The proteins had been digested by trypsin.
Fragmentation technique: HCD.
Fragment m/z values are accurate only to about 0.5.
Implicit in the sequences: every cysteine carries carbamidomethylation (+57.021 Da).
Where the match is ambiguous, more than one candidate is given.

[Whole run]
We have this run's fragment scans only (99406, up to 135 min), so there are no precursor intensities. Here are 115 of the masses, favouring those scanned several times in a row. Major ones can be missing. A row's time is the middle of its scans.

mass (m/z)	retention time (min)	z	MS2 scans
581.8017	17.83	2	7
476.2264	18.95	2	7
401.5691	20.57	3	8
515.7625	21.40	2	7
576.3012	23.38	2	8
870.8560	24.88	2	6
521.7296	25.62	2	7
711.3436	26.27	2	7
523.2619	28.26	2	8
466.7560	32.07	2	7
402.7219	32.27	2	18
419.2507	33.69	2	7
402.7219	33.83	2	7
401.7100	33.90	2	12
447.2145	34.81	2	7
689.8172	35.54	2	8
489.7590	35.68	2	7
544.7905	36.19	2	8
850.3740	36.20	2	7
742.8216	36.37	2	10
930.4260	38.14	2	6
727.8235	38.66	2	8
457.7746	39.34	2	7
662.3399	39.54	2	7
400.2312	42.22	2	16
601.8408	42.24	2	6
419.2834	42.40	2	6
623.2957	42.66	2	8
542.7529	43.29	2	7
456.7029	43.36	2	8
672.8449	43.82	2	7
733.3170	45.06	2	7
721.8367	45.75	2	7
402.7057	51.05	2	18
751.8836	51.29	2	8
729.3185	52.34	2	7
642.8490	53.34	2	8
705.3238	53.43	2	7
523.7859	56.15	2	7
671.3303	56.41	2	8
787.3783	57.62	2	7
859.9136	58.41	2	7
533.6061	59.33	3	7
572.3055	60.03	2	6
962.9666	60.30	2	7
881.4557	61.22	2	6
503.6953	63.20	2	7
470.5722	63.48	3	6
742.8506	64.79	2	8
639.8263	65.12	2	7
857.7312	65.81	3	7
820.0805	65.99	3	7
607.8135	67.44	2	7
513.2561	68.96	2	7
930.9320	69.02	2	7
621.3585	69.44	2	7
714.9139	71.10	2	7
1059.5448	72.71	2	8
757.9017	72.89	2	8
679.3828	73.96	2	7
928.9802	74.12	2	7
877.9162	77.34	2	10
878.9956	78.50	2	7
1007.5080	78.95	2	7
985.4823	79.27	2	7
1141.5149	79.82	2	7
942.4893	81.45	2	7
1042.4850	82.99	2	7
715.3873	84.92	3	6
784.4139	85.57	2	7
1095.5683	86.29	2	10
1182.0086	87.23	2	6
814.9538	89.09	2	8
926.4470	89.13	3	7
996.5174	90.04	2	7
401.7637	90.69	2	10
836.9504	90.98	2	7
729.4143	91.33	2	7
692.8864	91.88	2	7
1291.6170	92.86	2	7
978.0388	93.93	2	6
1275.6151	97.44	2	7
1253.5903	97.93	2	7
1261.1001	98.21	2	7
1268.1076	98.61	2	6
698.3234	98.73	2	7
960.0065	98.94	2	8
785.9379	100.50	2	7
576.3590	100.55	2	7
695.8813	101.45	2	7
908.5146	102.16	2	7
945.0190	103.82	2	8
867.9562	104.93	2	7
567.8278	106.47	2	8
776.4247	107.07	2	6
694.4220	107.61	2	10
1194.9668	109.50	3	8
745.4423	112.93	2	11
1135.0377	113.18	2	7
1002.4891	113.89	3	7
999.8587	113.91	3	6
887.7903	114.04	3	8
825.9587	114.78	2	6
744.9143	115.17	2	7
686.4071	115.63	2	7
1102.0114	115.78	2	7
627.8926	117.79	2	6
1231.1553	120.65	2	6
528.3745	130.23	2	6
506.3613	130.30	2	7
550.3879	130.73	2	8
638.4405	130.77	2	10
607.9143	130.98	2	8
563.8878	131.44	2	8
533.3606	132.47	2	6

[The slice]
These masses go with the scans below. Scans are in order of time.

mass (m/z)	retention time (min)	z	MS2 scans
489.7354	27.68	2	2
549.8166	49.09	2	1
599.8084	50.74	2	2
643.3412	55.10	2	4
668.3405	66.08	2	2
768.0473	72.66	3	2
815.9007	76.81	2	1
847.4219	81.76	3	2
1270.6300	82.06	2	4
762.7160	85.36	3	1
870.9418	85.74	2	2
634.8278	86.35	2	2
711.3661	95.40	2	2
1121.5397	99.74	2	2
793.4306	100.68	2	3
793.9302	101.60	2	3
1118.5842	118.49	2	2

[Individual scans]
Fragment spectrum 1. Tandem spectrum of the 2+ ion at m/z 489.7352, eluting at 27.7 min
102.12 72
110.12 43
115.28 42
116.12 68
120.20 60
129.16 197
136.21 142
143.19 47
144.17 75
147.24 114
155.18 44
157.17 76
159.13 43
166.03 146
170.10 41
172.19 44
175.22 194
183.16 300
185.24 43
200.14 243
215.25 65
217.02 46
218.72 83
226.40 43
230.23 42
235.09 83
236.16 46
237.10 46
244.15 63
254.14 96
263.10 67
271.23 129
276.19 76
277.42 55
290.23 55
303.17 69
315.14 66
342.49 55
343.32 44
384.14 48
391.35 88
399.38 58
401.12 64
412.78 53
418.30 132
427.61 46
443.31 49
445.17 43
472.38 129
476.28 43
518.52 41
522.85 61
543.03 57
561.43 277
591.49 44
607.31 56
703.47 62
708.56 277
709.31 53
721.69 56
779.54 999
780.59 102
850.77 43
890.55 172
Peak annotations: no ion series assigned
ID: unknown

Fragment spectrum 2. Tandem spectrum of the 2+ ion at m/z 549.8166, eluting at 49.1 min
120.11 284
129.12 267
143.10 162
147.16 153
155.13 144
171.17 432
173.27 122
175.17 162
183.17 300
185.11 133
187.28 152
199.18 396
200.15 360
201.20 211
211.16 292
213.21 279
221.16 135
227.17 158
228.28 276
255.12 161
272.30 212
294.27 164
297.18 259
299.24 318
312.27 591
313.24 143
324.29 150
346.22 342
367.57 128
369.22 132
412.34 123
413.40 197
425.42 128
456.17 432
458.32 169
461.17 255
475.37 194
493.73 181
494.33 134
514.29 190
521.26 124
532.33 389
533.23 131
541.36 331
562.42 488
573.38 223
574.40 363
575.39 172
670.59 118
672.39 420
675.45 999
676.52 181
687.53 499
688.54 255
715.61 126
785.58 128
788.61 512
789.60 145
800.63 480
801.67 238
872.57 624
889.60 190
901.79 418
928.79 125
Peak annotations:
175.17,y1
346.22,y3
461.17,y4
574.40,y5
687.53,y6
800.63,y7
171.17,b2
299.24,b3
412.34,b4
143.10,a2
575.39,y5 isotope
688.54,y6 isotope
801.67,y7 isotope
ID: VAQILIDGNR, probability 0.99

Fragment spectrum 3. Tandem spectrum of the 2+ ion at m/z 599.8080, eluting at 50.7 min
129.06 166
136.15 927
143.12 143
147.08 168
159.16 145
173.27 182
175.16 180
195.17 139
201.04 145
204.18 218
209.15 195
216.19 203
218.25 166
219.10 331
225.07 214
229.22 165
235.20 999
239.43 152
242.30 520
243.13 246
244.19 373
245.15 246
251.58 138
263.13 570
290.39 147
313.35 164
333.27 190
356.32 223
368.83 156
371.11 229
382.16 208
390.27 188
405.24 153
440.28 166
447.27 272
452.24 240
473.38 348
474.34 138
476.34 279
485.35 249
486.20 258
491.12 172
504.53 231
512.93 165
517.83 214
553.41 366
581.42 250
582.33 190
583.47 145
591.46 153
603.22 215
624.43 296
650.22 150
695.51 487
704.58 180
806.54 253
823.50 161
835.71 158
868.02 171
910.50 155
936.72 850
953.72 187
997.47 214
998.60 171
Peak annotations:
147.08,y1
204.18,y2
333.27,y3
390.27,y4
553.41,y5
624.43,y6
695.51,y7
823.50,y8
936.72,y9
263.13,b2
504.53,b4
806.54,y8-NH3
235.20,a2
476.34,a4
ID: YVLQAAYGEGK, probability 0.99

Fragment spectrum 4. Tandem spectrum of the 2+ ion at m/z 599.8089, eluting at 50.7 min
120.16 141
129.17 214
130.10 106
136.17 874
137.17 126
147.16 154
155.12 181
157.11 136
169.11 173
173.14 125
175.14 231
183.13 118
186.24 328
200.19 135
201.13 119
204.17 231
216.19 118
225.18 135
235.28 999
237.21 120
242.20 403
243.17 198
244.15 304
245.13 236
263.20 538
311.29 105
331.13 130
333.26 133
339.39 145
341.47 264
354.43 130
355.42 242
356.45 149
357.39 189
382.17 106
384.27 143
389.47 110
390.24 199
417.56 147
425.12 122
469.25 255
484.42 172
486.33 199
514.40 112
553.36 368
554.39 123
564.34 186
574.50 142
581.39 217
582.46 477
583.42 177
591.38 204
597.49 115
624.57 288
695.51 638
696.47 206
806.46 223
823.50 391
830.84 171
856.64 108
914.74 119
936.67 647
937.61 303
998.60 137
Same precursor as scan 3 and at about the same time. Shared peaks include that scan's y2, y3, y4, y5, y6, y7, y8 and y9.
Peak annotations:
147.16,y1
204.17,y2
333.26,y3
390.24,y4
553.36,y5
624.57,y6
695.51,y7
823.50,y8
936.67,y9
263.20,b2
129.17,y1-H2O
186.24,y2-H2O
806.46,y8-NH3
486.33,b4-H2O
235.28,a2
554.39,y5 isotope
696.47,y7 isotope
937.61,y9 isotope
ID: YVLQAAYGEGK, probability 0.99

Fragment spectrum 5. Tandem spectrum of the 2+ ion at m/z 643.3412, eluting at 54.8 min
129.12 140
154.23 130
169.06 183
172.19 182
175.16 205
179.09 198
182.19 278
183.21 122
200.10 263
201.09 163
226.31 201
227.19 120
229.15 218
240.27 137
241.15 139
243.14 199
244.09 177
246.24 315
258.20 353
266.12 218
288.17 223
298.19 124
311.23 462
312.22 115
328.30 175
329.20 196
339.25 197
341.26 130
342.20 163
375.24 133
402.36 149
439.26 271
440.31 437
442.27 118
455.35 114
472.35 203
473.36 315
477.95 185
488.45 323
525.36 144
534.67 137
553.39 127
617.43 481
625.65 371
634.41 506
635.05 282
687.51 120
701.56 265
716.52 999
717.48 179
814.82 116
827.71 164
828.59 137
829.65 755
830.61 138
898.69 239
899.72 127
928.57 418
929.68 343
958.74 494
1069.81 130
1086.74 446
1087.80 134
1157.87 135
Peak annotations:
175.16,y1
246.24,y2
375.24,y3
488.45,y4
617.43,y5
716.52,y6
829.65,y7
958.74,y8
1086.74,y9
1157.87,y10
200.10,b2
328.30,b3
229.15,y2-NH3
182.19,b2-H2O
311.23,b3-NH3
439.26,b4-H2O
440.31,b4-NH3
553.39,b5-NH3
172.19,a2
634.41,precursor-H2O(2+)
717.48,y6 isotope
830.61,y7 isotope
1087.80,y9 isotope
ID: QAQEIVELEAR, probability 0.99

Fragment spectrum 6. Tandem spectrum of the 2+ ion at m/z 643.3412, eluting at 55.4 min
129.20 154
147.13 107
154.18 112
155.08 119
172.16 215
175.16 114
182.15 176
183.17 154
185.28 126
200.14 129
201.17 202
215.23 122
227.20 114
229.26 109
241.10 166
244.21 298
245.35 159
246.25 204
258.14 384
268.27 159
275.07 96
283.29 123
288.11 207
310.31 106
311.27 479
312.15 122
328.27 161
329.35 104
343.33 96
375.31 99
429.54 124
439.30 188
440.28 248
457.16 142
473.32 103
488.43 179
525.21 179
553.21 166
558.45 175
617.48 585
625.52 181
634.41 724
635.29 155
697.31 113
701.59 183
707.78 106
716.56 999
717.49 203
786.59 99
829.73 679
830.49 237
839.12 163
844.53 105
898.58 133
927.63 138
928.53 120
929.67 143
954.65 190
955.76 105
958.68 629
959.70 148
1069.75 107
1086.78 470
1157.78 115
The same precursor as scan 5. Recurring here: that scan's y3, y4, y5, y6, y7, y8, y9 and y10.
Peak annotations:
175.16,y1
246.25,y2
375.31,y3
488.43,y4
617.48,y5
716.56,y6
829.73,y7
958.68,y8
1086.78,y9
1157.78,y10
200.14,b2
328.27,b3
229.26,y2-NH3
182.15,b2-H2O
310.31,b3-H2O
311.27,b3-NH3
439.30,b4-H2O
440.28,b4-NH3
172.16,a2
634.41,precursor-H2O(2+)
717.49,y6 isotope
959.70,y8 isotope
ID: QAQEIVELEAR, probability 0.99

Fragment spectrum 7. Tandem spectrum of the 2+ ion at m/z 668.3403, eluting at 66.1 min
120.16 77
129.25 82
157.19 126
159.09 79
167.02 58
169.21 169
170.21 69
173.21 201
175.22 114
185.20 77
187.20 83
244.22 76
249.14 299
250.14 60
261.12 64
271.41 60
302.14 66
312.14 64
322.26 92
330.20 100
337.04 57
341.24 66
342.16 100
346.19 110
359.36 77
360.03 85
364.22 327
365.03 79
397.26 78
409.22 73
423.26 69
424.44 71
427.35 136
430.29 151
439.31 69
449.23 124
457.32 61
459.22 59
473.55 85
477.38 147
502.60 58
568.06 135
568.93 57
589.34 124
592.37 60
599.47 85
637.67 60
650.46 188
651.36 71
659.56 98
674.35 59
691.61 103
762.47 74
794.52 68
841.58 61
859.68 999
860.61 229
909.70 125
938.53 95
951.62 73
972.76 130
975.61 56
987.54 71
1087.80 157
Peak annotations:
175.22,y1
322.26,y2
691.61,y6
762.47,y7
859.68,y8
430.29,y8(2+)
972.76,y9
1087.80,y10
249.14,b2
364.22,b3
477.38,b4
157.19,y1-H2O
502.60,y4-H2O
841.58,y8-H2O
346.19,b3-H2O
459.22,b4-H2O
449.23,a4
659.56,precursor-H2O(2+)
365.03,b3 isotope
860.61,y8 isotope
ID: M[Oxidation]TDLPAGNVVFR, probability 0.99

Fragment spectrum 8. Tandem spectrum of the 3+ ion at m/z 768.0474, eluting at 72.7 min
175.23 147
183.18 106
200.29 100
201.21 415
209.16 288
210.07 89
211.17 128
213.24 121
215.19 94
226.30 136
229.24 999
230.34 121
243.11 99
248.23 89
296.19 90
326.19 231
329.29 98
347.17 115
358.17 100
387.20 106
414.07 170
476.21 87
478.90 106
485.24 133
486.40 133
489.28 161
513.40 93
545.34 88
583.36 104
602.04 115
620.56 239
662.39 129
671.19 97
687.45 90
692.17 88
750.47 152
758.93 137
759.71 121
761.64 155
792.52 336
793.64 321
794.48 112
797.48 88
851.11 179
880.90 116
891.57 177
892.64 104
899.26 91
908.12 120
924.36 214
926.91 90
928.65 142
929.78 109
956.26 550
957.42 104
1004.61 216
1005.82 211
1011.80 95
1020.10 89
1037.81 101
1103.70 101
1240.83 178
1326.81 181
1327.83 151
Peak annotations:
248.23,y2
620.56,y6
792.52,y8
891.57,y9
1004.61,y10
1103.70,y11
1240.83,y12
851.11,y16(2+)
956.26,y18(2+)
1037.81,y19(2+)
229.24,b2
489.28,b4
329.29,y3-H2O
211.17,b2-H2O
201.21,a2
892.64,y9 isotope
ID: VEYPIDPTM[Oxidation]HVLVGDGSEVTK, probability 0.99

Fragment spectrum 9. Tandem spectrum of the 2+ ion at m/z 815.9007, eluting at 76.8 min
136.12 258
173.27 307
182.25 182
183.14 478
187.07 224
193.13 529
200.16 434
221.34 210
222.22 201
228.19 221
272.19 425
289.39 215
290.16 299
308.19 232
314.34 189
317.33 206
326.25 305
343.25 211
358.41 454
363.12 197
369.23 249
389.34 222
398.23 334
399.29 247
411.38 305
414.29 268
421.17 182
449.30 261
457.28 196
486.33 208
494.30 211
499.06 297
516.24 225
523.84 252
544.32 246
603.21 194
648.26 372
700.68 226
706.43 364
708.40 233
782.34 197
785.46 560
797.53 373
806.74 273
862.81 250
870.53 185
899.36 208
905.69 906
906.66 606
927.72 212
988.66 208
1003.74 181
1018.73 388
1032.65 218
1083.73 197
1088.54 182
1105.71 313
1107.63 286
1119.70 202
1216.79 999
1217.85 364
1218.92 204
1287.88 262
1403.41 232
Peak annotations:
363.12,y3
706.43,y6
1018.73,y9
1119.70,y10
1216.79,y11
1287.88,y12
228.19,b2
343.25,b3
414.29,b4
326.25,b3-NH3
494.30,b5-NH3
200.16,a2
806.74,precursor-H2O(2+)
1217.85,y11 isotope
ID: QVDAPTAQLVEDMGR picked at isotope +1, probability 0.99

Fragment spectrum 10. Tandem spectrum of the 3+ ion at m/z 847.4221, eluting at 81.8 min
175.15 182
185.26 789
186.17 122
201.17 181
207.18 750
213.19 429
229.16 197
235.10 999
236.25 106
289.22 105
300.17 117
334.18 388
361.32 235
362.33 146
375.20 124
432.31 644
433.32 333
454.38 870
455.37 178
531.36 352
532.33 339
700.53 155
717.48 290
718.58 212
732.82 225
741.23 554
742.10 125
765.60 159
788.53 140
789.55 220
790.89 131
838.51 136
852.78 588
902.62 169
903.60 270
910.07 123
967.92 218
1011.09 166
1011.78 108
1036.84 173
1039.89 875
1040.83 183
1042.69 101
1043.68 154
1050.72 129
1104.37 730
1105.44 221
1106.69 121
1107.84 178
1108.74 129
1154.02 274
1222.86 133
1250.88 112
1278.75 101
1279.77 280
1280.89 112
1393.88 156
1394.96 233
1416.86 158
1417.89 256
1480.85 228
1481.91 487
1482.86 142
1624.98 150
Peak annotations:
454.38,y4
765.60,y7
1036.84,y9
1393.88,y12
732.82,y13(2+)
852.78,y16(2+)
910.07,y17(2+)
967.92,y18(2+)
1011.09,y19(2+)
1039.89,y20(2+)
1104.37,y21(2+)
1154.02,y22(2+)
235.10,b2
334.18,b3
207.18,a2
455.37,y4 isotope
ID: AYVEGSDDPAAALEDRDTPLPPLK, probability 0.99

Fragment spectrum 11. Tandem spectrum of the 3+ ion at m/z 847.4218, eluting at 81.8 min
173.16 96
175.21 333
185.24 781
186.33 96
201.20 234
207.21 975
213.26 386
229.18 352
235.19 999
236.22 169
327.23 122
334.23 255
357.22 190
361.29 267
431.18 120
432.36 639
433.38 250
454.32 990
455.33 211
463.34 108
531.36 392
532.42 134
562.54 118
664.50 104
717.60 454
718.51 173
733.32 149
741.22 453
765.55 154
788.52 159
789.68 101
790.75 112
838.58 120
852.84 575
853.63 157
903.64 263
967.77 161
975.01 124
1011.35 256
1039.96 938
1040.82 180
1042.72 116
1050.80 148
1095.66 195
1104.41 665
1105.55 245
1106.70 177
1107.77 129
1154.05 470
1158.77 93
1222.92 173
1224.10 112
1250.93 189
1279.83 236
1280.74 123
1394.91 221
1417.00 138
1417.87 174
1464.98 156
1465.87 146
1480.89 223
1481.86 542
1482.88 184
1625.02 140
Same precursor as scan 10 and at about the same time. Shared peaks include that scan's y4, y7, y16(2+), y18(2+), y19(2+), y20(2+), y21(2+) and y22(2+).
Peak annotations:
357.22,y3
454.32,y4
664.50,y6
765.55,y7
1464.98,y13
733.32,y13(2+)
852.84,y16(2+)
967.77,y18(2+)
1011.35,y19(2+)
1039.96,y20(2+)
1104.41,y21(2+)
1154.05,y22(2+)
235.19,b2
334.23,b3
463.34,b4
207.21,a2
455.33,y4 isotope
1465.87,y13 isotope
ID: AYVEGSDDPAAALEDRDTPLPPLK, probability 0.99

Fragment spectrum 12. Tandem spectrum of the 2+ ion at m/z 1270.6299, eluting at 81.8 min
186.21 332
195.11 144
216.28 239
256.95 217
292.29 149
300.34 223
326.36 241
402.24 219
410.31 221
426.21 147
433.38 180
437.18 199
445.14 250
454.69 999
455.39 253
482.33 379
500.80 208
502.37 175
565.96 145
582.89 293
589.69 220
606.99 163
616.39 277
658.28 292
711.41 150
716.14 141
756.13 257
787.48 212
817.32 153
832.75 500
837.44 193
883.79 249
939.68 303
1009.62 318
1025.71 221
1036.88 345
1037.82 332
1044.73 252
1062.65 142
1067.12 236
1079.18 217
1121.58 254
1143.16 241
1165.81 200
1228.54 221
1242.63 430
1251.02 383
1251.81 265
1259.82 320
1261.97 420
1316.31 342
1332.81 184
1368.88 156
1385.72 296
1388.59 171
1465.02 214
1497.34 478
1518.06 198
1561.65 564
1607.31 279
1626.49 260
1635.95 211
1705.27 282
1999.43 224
Peak annotations:
454.69,y4
1036.88,y9
1465.02,y13
1607.31,y15
837.44,b8
1518.06,y14-H2O
502.37,b5-H2O
589.69,b6-H2O
1261.97,precursor-H2O(2+)
ID: AYVEGSDDPAAALEDRDTPLPPLK, probability 0.90

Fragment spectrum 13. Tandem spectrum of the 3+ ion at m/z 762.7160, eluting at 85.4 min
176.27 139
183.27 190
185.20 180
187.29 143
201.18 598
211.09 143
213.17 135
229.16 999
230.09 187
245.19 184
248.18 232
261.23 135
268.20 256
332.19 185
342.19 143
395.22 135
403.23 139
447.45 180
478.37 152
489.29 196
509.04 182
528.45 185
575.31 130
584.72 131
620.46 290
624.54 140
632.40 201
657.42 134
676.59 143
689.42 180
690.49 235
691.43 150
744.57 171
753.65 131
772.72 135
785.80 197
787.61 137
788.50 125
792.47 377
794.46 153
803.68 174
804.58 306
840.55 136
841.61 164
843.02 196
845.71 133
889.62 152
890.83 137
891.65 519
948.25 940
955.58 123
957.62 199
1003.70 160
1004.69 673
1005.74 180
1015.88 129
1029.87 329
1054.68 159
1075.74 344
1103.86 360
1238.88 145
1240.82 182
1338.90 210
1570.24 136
Against scan 8, the neutral mass is about 15.99 Da lighter. The peaks in common include that scan's b4, y2, y6, y8, y9, y10, y11 and y12. Moved by the same mass, divided by the ion's charge: scan 8's y16(2+) to 843.02, y18(2+) to 948.25, y19(2+) to 1029.87.
Peak annotations:
248.18,y2
620.46,y6
792.47,y8
891.65,y9
1004.69,y10
1103.86,y11
1240.82,y12
785.80,y15(2+)
843.02,y16(2+)
948.25,y18(2+)
1029.87,y19(2+)
229.16,b2
489.29,b4
201.18,a2
689.42,b12-H2O(2+) or a6
1005.74,y10 isotope
ID: VEYPIDPTMHVLVGDGSEVTK, probability 0.99

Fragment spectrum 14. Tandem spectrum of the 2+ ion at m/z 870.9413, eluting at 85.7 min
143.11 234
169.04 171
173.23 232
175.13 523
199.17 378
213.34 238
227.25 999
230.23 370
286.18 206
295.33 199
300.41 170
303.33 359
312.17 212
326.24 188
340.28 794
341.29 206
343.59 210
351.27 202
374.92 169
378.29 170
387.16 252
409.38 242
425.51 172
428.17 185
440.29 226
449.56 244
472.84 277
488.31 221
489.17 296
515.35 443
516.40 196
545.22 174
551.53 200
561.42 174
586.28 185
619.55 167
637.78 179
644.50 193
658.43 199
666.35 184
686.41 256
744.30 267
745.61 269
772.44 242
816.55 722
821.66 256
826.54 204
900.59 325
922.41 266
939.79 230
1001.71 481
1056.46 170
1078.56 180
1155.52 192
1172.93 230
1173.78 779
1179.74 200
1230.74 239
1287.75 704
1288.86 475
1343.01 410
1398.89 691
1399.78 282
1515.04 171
Peak annotations:
175.13,y1
303.33,y3
561.42,y5
745.61,y7
816.55,y8
1172.93,y11
1398.89,y13
173.23,b2
230.23,b3
440.29,b5
286.18,y3-NH3
551.53,b6-H2O
666.35,b7-NH3
1399.78,y13 isotope
ID: TAGLPENEIAALEEGAR, probability 0.99

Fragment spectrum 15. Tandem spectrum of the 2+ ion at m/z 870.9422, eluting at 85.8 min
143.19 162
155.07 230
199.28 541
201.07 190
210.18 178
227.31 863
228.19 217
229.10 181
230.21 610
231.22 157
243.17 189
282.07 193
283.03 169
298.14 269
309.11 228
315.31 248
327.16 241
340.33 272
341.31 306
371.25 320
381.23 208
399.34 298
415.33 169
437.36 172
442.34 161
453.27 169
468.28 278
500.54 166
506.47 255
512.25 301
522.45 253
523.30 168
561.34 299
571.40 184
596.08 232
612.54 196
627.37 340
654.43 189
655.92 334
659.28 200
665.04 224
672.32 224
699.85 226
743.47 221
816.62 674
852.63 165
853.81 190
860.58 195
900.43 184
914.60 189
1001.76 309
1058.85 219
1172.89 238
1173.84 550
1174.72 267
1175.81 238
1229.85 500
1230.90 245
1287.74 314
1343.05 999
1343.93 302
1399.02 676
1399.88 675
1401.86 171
The same precursor as scan 14 and at about the same time. The peaks in common include scan 14's b3, y5, y8, y11 and y13.
Peak annotations:
561.34,y5
816.62,y8
1058.85,y10
1172.89,y11
1399.02,y13
230.21,b3
415.33,y4-NH3
155.07,b2-H2O
315.31,a4
1399.88,y13 isotope
ID: TAGLPENEIAALEEGAR, probability 0.90

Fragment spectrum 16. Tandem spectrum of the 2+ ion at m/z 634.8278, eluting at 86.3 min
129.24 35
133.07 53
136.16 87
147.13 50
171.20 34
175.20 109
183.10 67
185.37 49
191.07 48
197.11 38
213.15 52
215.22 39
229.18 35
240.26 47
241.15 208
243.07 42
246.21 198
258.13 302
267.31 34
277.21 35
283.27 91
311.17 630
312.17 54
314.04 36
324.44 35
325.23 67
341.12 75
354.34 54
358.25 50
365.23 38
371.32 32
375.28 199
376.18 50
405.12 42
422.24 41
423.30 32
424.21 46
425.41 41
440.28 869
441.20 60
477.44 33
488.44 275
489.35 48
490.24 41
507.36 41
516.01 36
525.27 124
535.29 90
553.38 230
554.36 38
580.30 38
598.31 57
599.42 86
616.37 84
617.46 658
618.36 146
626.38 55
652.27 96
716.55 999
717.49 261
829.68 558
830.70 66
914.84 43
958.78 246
Relative to scan 5, this peptide measures about 17.03 Da lighter. The peaks in common include that scan's y1, y2, y3, y4, y5, y6, y7 and y8. Moved by the same mass: that scan's b2 to 183.10, b3 to 311.17.
Peak annotations:
175.20,y1
246.21,y2
375.28,y3
488.44,y4
617.46,y5
716.55,y6
829.68,y7
958.78,y8
183.10,b2
311.17,b3
440.28,b4
553.38,b5
652.27,b6
229.18,y2-NH3
358.25,y3-NH3
599.42,y5-H2O
422.24,b4-H2O
535.29,b5-H2O
283.27,a3
525.27,a5
376.18,y3 isotope
441.20,b4 isotope
489.35,y4 isotope
554.36,b5 isotope
618.36,y5 isotope
717.49,y6 isotope
830.70,y7 isotope
ID: [Gln->pyro-Glu]-QAQEIVELEAR, probability 0.99

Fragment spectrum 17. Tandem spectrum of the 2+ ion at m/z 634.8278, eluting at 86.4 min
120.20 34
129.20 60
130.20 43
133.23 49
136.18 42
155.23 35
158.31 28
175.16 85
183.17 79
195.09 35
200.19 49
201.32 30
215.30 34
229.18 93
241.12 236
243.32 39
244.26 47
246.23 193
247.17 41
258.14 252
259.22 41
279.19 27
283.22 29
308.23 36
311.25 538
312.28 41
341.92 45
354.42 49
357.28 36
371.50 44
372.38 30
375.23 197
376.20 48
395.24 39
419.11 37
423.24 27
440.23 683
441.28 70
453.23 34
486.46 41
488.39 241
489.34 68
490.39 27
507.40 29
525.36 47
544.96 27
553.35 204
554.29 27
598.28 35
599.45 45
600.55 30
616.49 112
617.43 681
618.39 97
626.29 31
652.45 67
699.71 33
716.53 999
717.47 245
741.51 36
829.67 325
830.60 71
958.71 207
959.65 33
The same precursor as scan 16 and at about the same time. Recurring here: scan 16's y1, y2, y3, y4, y5, y6, y7 and y8.
Peak annotations:
175.16,y1
246.23,y2
375.23,y3
488.39,y4
617.43,y5
716.53,y6
829.67,y7
958.71,y8
183.17,b2
311.25,b3
440.23,b4
553.35,b5
652.45,b6
229.18,y2-NH3
357.28,y3-H2O
599.45,y5-H2O
423.24,b4-NH3
155.23,a2
283.22,a3
525.36,a5
376.20,y3 isotope
441.28,b4 isotope
489.34,y4 isotope
554.29,b5 isotope
618.39,y5 isotope
717.47,y6 isotope
830.60,y7 isotope
959.65,y8 isotope
ID: [Gln->pyro-Glu]-QAQEIVELEAR, probability 0.99

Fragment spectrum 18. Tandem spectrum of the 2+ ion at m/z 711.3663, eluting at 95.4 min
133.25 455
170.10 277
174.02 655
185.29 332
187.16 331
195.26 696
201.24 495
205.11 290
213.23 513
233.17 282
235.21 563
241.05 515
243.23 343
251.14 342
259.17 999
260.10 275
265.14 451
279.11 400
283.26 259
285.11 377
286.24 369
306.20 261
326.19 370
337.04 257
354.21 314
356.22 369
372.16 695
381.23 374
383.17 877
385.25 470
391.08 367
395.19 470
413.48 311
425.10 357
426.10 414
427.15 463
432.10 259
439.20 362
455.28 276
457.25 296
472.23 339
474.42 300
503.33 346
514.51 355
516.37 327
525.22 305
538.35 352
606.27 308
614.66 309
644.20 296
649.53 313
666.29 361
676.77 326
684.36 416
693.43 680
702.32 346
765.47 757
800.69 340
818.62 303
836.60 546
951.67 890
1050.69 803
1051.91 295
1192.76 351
Peak annotations:
538.35,y4
765.47,y6
836.60,y7
951.67,y8
1050.69,y9
259.17,b2
372.16,b3
354.21,b3-H2O
702.32,precursor-H2O(2+)
ID: EEIVDAVQSYLR, probability 0.99

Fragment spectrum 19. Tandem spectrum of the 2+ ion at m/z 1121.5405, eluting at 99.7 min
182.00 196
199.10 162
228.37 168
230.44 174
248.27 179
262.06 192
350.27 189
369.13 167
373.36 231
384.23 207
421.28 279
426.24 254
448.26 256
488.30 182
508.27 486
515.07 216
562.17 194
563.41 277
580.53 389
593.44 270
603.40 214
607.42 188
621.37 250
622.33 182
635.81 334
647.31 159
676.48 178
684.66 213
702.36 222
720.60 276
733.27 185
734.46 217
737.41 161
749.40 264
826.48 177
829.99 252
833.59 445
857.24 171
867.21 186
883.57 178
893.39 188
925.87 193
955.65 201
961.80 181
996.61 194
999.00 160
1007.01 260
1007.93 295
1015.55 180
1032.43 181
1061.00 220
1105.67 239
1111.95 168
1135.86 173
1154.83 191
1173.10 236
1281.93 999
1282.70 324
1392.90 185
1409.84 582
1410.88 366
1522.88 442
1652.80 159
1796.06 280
Peak annotations:
248.27,y2
448.26,y4
563.41,y5
676.48,y6
1281.93,y11
1409.84,y12
1522.88,y13
1015.55,y17(2+)
607.42,b5
720.60,b6
833.59,b7
961.80,b8
702.36,b6-H2O
1410.88,y12 isotope
ID: LVSCFLLQDCTDNLDSITK, probability 0.99

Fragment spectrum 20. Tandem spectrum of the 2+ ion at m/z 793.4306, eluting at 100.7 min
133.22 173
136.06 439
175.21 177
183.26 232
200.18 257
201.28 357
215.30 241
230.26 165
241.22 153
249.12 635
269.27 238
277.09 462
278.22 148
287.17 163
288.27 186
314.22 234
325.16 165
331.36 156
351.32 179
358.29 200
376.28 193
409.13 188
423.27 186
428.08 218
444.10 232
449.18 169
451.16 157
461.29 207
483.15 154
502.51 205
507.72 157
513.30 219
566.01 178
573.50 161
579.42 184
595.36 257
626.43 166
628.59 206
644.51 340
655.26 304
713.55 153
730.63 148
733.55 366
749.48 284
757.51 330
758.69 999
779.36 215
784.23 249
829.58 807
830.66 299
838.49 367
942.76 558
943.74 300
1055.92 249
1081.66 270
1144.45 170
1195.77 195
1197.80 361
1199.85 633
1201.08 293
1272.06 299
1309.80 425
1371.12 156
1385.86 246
Peak annotations:
175.21,y1
331.36,y3
758.69,y7
829.58,y8
942.76,y9
1199.85,y12
1385.86,y14
201.28,b2
757.51,b8
183.26,b2-H2O
626.43,b7-H2O
288.27,a3
644.51,y6 or b7
1055.92,y10 or b11
830.66,y8 isotope
943.74,y9 isotope
ID: VTDAGSLLANLEAGVR, probability 0.99

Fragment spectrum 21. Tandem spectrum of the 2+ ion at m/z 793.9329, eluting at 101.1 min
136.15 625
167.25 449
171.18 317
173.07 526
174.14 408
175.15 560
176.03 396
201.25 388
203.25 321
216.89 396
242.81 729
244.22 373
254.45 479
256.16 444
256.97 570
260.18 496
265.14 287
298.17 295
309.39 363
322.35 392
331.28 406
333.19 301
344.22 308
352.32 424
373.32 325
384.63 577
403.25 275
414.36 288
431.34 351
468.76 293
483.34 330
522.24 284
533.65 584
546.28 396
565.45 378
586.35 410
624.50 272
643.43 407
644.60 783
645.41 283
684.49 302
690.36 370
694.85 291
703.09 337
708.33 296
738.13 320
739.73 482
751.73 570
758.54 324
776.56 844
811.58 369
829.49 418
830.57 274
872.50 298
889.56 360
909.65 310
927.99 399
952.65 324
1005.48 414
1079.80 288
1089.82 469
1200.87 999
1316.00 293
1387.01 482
Peak annotations:
175.15,y1
331.28,y3
758.54,y7
829.49,y8
201.25,b2
298.17,b3-H2O
830.57,y8 isotope
ID: VTDAGSLLANLEAGVR picked at isotope +1, probability 0.75

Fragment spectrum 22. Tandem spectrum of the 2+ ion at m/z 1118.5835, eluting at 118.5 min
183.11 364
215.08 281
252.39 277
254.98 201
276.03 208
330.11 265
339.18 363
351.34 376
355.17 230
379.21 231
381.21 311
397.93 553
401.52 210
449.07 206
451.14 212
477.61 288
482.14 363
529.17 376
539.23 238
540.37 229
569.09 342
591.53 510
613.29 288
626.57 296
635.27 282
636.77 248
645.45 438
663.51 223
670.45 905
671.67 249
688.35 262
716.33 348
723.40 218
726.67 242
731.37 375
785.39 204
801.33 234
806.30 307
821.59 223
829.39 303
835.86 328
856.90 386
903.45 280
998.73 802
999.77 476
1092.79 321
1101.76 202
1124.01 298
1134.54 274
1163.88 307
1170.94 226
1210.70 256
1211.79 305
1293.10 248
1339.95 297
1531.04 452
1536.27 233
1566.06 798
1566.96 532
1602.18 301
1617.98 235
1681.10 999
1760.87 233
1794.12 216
Peak annotations:
670.45,y6
856.90,y7
998.73,y9
1210.70,y11
1339.95,y12
1566.06,y14
1681.10,y15
1794.12,y16
355.17,b4-NH3
999.77,y9 isotope
ID: SLGNAIDPEELVAAWPVDAIR, probability 0.90

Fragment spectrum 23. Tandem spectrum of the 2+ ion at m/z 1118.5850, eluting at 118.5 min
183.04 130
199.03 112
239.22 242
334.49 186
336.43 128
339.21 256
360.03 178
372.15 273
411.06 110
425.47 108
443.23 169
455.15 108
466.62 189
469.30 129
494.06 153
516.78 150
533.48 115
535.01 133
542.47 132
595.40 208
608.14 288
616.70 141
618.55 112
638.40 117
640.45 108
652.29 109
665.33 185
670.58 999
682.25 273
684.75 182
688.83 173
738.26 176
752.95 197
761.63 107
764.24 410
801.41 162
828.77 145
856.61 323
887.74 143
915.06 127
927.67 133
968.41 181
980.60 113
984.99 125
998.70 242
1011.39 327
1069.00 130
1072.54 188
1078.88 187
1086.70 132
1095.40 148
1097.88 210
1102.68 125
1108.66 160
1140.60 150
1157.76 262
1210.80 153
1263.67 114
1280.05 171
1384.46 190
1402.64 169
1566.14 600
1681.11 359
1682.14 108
Same precursor as scan 22 and at about the same time. The peaks in common include that scan's y6, y7, y9, y11, y14 and y15.
Peak annotations:
670.58,y6
856.61,y7
927.67,y8
998.70,y9
1097.88,y10
1210.80,y11
1566.14,y14
1681.11,y15
372.15,b4
443.23,b5
980.60,y9-H2O
425.47,b5-H2O
1682.14,y15 isotope
ID: SLGNAIDPEELVAAWPVDAIR, probability 0.99

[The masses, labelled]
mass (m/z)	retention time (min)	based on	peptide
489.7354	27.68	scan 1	unlabelled
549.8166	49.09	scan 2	VAQILIDGNR
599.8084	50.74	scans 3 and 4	YVLQAAYGEGK
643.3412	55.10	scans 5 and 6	QAQEIVELEAR
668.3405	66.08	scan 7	M[Oxidation]TDLPAGNVVFR
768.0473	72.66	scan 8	VEYPIDPTM[Oxidation]HVLVGDGSEVTK
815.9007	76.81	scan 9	QVDAPTAQLVEDMGR picked at isotope +1
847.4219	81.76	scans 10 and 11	AYVEGSDDPAAALEDRDTPLPPLK
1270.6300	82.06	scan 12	AYVEGSDDPAAALEDRDTPLPPLK
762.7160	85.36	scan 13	VEYPIDPTMHVLVGDGSEVTK
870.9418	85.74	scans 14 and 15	TAGLPENEIAALEEGAR
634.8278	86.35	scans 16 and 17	[Gln->pyro-Glu]-QAQEIVELEAR
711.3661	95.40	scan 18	EEIVDAVQSYLR
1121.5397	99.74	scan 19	LVSCFLLQDCTDNLDSITK
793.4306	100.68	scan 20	VTDAGSLLANLEAGVR
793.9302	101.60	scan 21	VTDAGSLLANLEAGVR picked at isotope +1 (uncertain)
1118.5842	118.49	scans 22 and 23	SLGNAIDPEELVAAWPVDAIR